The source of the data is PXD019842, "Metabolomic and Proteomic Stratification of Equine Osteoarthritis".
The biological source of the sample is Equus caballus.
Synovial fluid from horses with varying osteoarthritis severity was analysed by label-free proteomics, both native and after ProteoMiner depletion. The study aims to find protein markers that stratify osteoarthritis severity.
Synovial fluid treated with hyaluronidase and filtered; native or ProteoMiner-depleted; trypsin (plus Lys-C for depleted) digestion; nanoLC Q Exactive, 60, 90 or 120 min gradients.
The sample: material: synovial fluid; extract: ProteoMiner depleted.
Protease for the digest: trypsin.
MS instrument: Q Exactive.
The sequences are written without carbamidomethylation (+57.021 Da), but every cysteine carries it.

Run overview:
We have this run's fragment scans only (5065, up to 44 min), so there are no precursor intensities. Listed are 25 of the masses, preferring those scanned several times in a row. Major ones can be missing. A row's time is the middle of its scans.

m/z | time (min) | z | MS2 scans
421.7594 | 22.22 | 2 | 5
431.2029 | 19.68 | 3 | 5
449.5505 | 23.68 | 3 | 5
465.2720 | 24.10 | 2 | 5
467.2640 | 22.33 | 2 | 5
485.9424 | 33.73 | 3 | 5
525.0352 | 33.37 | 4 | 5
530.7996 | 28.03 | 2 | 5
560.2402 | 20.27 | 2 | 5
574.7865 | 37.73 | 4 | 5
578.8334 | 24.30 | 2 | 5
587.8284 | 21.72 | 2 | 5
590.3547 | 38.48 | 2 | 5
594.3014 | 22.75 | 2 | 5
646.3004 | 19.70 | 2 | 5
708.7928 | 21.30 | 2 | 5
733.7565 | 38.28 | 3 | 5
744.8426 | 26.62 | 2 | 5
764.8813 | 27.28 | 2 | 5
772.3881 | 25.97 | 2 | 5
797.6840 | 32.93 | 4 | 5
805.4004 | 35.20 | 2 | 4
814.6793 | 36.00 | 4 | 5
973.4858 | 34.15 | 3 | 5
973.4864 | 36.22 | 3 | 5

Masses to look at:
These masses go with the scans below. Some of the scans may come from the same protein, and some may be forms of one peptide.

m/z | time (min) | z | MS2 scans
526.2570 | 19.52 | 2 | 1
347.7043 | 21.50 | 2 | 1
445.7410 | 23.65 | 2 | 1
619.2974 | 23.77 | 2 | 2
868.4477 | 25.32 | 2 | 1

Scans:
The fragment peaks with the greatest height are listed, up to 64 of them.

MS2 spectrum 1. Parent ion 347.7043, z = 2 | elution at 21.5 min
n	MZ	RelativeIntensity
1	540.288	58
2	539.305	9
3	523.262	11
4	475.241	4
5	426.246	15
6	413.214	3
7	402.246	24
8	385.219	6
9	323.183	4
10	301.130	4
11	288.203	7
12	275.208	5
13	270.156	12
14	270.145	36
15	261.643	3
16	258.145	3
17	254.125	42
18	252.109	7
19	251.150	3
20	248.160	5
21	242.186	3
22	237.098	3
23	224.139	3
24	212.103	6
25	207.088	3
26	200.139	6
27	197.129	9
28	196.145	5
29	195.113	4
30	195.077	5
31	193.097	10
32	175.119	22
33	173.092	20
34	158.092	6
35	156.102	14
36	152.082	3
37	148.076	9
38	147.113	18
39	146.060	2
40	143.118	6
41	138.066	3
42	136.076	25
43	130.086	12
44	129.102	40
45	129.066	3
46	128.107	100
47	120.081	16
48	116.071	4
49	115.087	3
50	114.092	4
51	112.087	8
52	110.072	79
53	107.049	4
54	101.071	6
Identified fragments: nothing assigned
Match: unassigned

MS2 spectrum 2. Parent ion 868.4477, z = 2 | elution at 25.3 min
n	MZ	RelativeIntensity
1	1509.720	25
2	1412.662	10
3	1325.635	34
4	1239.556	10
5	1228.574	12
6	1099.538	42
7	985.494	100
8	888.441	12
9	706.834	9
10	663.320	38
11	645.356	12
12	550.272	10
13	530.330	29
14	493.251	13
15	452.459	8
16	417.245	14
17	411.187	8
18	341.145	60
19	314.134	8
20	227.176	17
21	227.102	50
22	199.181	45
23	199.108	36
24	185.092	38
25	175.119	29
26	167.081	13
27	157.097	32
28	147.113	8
Identified fragments: 985.494 -> y8; 341.145 -> int. PEN; 227.102 -> int. PE; 199.181 -> a2; 1099.538 -> y9; 185.092 -> int. PS; 663.320 -> y11^2+; 199.108 -> int. PE-CO; 1325.635 -> y11; 157.097 -> int. PS-CO; 530.330 -> y4; 175.119 -> y1; 1509.720 -> y13; 227.176 -> b2; 417.245 -> y3; 167.081 -> int. PS-H2O; 493.251 -> y8^2+; 1228.574 -> y10; 888.441 -> y7; 645.356 -> y5; 550.272 -> y9^2+; 1412.662 -> y12; 706.834 -> y12^2+; 411.187 -> int. PSPE; 314.134 -> int. SPE
Match: IIPSPENPNEDILER [almost certain]

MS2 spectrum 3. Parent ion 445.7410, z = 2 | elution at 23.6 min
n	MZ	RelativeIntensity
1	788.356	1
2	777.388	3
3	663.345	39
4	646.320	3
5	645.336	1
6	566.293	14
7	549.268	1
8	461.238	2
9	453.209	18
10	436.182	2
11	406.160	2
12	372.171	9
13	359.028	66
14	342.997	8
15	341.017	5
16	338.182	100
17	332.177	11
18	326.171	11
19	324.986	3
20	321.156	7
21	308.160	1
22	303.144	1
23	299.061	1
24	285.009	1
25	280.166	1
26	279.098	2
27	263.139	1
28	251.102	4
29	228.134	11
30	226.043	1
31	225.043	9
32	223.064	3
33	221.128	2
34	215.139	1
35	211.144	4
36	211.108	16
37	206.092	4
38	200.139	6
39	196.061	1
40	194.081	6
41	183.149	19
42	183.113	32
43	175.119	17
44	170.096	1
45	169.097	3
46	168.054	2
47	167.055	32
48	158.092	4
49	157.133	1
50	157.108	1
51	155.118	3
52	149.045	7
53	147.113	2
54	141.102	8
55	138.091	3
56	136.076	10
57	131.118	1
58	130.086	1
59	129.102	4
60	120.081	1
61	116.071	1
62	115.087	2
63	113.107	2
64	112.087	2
Identified fragments: 338.182 -> y2; 663.345 -> y5; 183.149 -> int. PL-CO; 453.209 -> y3; 175.119 -> y1; 211.108 -> b2-NH3; 566.293 -> y4; 228.134 -> b2; 326.171 -> int. PLD; 332.177 -> y5^2+; 136.076 -> Y immonium; 321.156 -> y2-NH3; 200.139 -> a2; 211.144 -> int. PL; 158.092 -> y1-NH3; 251.102 -> int. DY-CO; 646.320 -> y5-NH3; 777.388 -> y6; 436.182 -> y3-NH3; 112.087 -> R-NH3 immonium; 279.098 -> int. DY; 308.160 -> b3-NH3; 645.336 -> y5-H2O; 549.268 -> y4-NH3; 157.108 -> y1-H2O
Match: LNPLDYR [almost certain]

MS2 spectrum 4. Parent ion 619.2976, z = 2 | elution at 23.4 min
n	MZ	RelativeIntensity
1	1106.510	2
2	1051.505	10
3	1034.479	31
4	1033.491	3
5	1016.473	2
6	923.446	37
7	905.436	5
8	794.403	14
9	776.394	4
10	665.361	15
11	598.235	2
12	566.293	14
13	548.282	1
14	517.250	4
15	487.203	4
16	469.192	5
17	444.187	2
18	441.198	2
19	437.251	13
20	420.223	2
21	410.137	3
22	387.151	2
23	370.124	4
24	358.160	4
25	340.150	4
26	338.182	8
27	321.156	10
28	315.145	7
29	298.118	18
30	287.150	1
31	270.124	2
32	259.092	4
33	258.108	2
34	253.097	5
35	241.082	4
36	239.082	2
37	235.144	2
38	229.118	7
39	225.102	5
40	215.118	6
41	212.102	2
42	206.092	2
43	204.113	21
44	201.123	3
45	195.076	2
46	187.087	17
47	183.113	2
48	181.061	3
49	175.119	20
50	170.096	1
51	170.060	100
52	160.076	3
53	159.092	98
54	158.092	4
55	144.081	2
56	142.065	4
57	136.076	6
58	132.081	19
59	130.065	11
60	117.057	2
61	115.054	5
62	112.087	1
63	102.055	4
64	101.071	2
Identified fragments: 159.092 -> W immonium; 923.446 -> y7; 1034.479 -> y8-NH3; 175.119 -> y1; 298.118 -> b2-NH3; 665.361 -> y5; 794.403 -> y6; 566.293 -> y4; 437.251 -> y3; 1051.505 -> y8; 321.156 -> y2-NH3; 338.182 -> y2; 315.145 -> b2; 229.118 -> int. EV; 136.076 -> Y immonium; 905.436 -> y7-H2O; 102.055 -> E immonium; 241.082 -> int. EE-H2O; 517.250 -> y8-H2O^2+; 358.160 -> int. EEV; 259.092 -> int. EE; 158.092 -> y1-NH3; 776.394 -> y6-H2O; 487.203 -> int. EEVE; 340.150 -> int. EEV-H2O; 201.123 -> int. EV-CO; 1033.491 -> y8-H2O; 420.223 -> y3-NH3; 444.187 -> b3; 258.108 -> int. QE; 101.071 -> Q immonium; 387.151 -> int. QEE; 548.282 -> y4-H2O; 112.087 -> R-NH3 immonium; 287.150 -> a2
Match: WQEEVEVYR [almost certain]

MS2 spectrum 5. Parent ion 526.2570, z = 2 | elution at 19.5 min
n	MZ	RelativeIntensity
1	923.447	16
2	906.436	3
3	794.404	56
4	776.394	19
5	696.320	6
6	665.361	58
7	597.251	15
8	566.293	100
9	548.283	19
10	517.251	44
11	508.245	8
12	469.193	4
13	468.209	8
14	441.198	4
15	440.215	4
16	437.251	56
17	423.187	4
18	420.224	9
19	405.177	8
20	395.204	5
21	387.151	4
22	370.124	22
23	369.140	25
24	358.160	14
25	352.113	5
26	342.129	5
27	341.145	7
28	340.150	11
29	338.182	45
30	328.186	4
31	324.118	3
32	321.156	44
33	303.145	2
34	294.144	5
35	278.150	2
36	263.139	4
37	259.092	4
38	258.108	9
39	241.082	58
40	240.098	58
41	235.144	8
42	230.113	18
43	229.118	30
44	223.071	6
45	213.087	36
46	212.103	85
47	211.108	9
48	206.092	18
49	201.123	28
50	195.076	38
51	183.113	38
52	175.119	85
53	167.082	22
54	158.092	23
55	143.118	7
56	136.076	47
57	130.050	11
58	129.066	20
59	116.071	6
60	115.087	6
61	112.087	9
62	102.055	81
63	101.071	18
Relative to scan 4, this peptide measures about 186.08 Da lighter. The peaks in common include that scan's y1, y2, y3, y4, y5, y6 and y7. Shifted by that mass: that scan's b3 to 258.108 (b2 here).
Identified fragments: 566.293 -> y4; 175.119 -> y1; 102.055 -> E immonium; 665.361 -> y5; 241.082 -> b2-NH3; 240.098 -> b2-H2O; 437.251 -> y3; 794.404 -> y6; 136.076 -> Y immonium; 338.182 -> y2; 517.251 -> prec-H2O^2+; 321.156 -> y2-NH3; 229.118 -> int. EV; 201.123 -> int. EV-CO; 369.140 -> b3-H2O; 158.092 -> y1-NH3; 370.124 -> b3-NH3; 548.283 -> y4-H2O; 776.394 -> y6-H2O; 230.113 -> a2; 101.071 -> a1; 923.447 -> y7; 597.251 -> b5-H2O; 358.160 -> int. EEV; 340.150 -> int. EEV-H2O; 258.108 -> b2; 211.108 -> int. EV-H2O; 112.087 -> R-NH3 immonium; 420.224 -> y3-NH3; 468.209 -> b4-H2O; 235.144 -> int. VY-CO; 696.320 -> b6-H2O; 387.151 -> b3; 328.186 -> int. VEV; 469.193 -> b4-NH3; 259.092 -> int. EE; 263.139 -> int. VY
Match: QEEVEVYR [almost certain]

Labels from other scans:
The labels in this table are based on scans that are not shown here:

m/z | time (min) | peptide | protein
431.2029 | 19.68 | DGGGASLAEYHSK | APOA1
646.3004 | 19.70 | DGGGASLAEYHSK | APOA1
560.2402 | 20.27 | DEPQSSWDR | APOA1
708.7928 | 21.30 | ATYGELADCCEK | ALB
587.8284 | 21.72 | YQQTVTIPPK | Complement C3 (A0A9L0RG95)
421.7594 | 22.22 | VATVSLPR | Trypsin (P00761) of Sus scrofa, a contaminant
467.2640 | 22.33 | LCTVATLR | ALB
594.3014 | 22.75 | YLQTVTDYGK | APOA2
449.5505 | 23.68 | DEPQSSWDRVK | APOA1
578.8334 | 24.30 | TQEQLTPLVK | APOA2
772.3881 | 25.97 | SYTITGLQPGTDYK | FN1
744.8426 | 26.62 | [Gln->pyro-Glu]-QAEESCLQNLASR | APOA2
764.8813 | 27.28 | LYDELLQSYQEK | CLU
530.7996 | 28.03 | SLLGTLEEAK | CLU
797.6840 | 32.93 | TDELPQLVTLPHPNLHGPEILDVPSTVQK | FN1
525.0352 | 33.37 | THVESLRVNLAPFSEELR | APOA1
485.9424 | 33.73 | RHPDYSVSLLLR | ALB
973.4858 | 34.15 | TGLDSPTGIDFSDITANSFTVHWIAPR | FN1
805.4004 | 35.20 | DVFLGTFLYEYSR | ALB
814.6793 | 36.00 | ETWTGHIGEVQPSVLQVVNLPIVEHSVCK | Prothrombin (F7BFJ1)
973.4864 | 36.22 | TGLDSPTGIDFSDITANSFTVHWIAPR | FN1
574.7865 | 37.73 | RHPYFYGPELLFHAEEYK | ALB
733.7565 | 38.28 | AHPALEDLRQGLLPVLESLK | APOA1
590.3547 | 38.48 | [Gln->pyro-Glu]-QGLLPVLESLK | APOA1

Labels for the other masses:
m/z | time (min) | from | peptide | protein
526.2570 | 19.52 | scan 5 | QEEVEVYR | APOA1
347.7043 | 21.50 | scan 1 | unassigned | -
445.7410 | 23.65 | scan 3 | LNPLDYR | C4a anaphylatoxin (A0A9L0R7H5)
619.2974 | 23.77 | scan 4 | WQEEVEVYR | APOA1
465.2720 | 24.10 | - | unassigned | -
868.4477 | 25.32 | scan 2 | IIPSPENPNEDILER | Joining chain of multimeric IgA and IgM (A0A9L0RV55)

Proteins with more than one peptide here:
- Scans 4 and 5: 2 peptides of Apolipoprotein A-I (APOA1, A0A9L0RR06). These scans cover residues 131-139 of its 251 residues.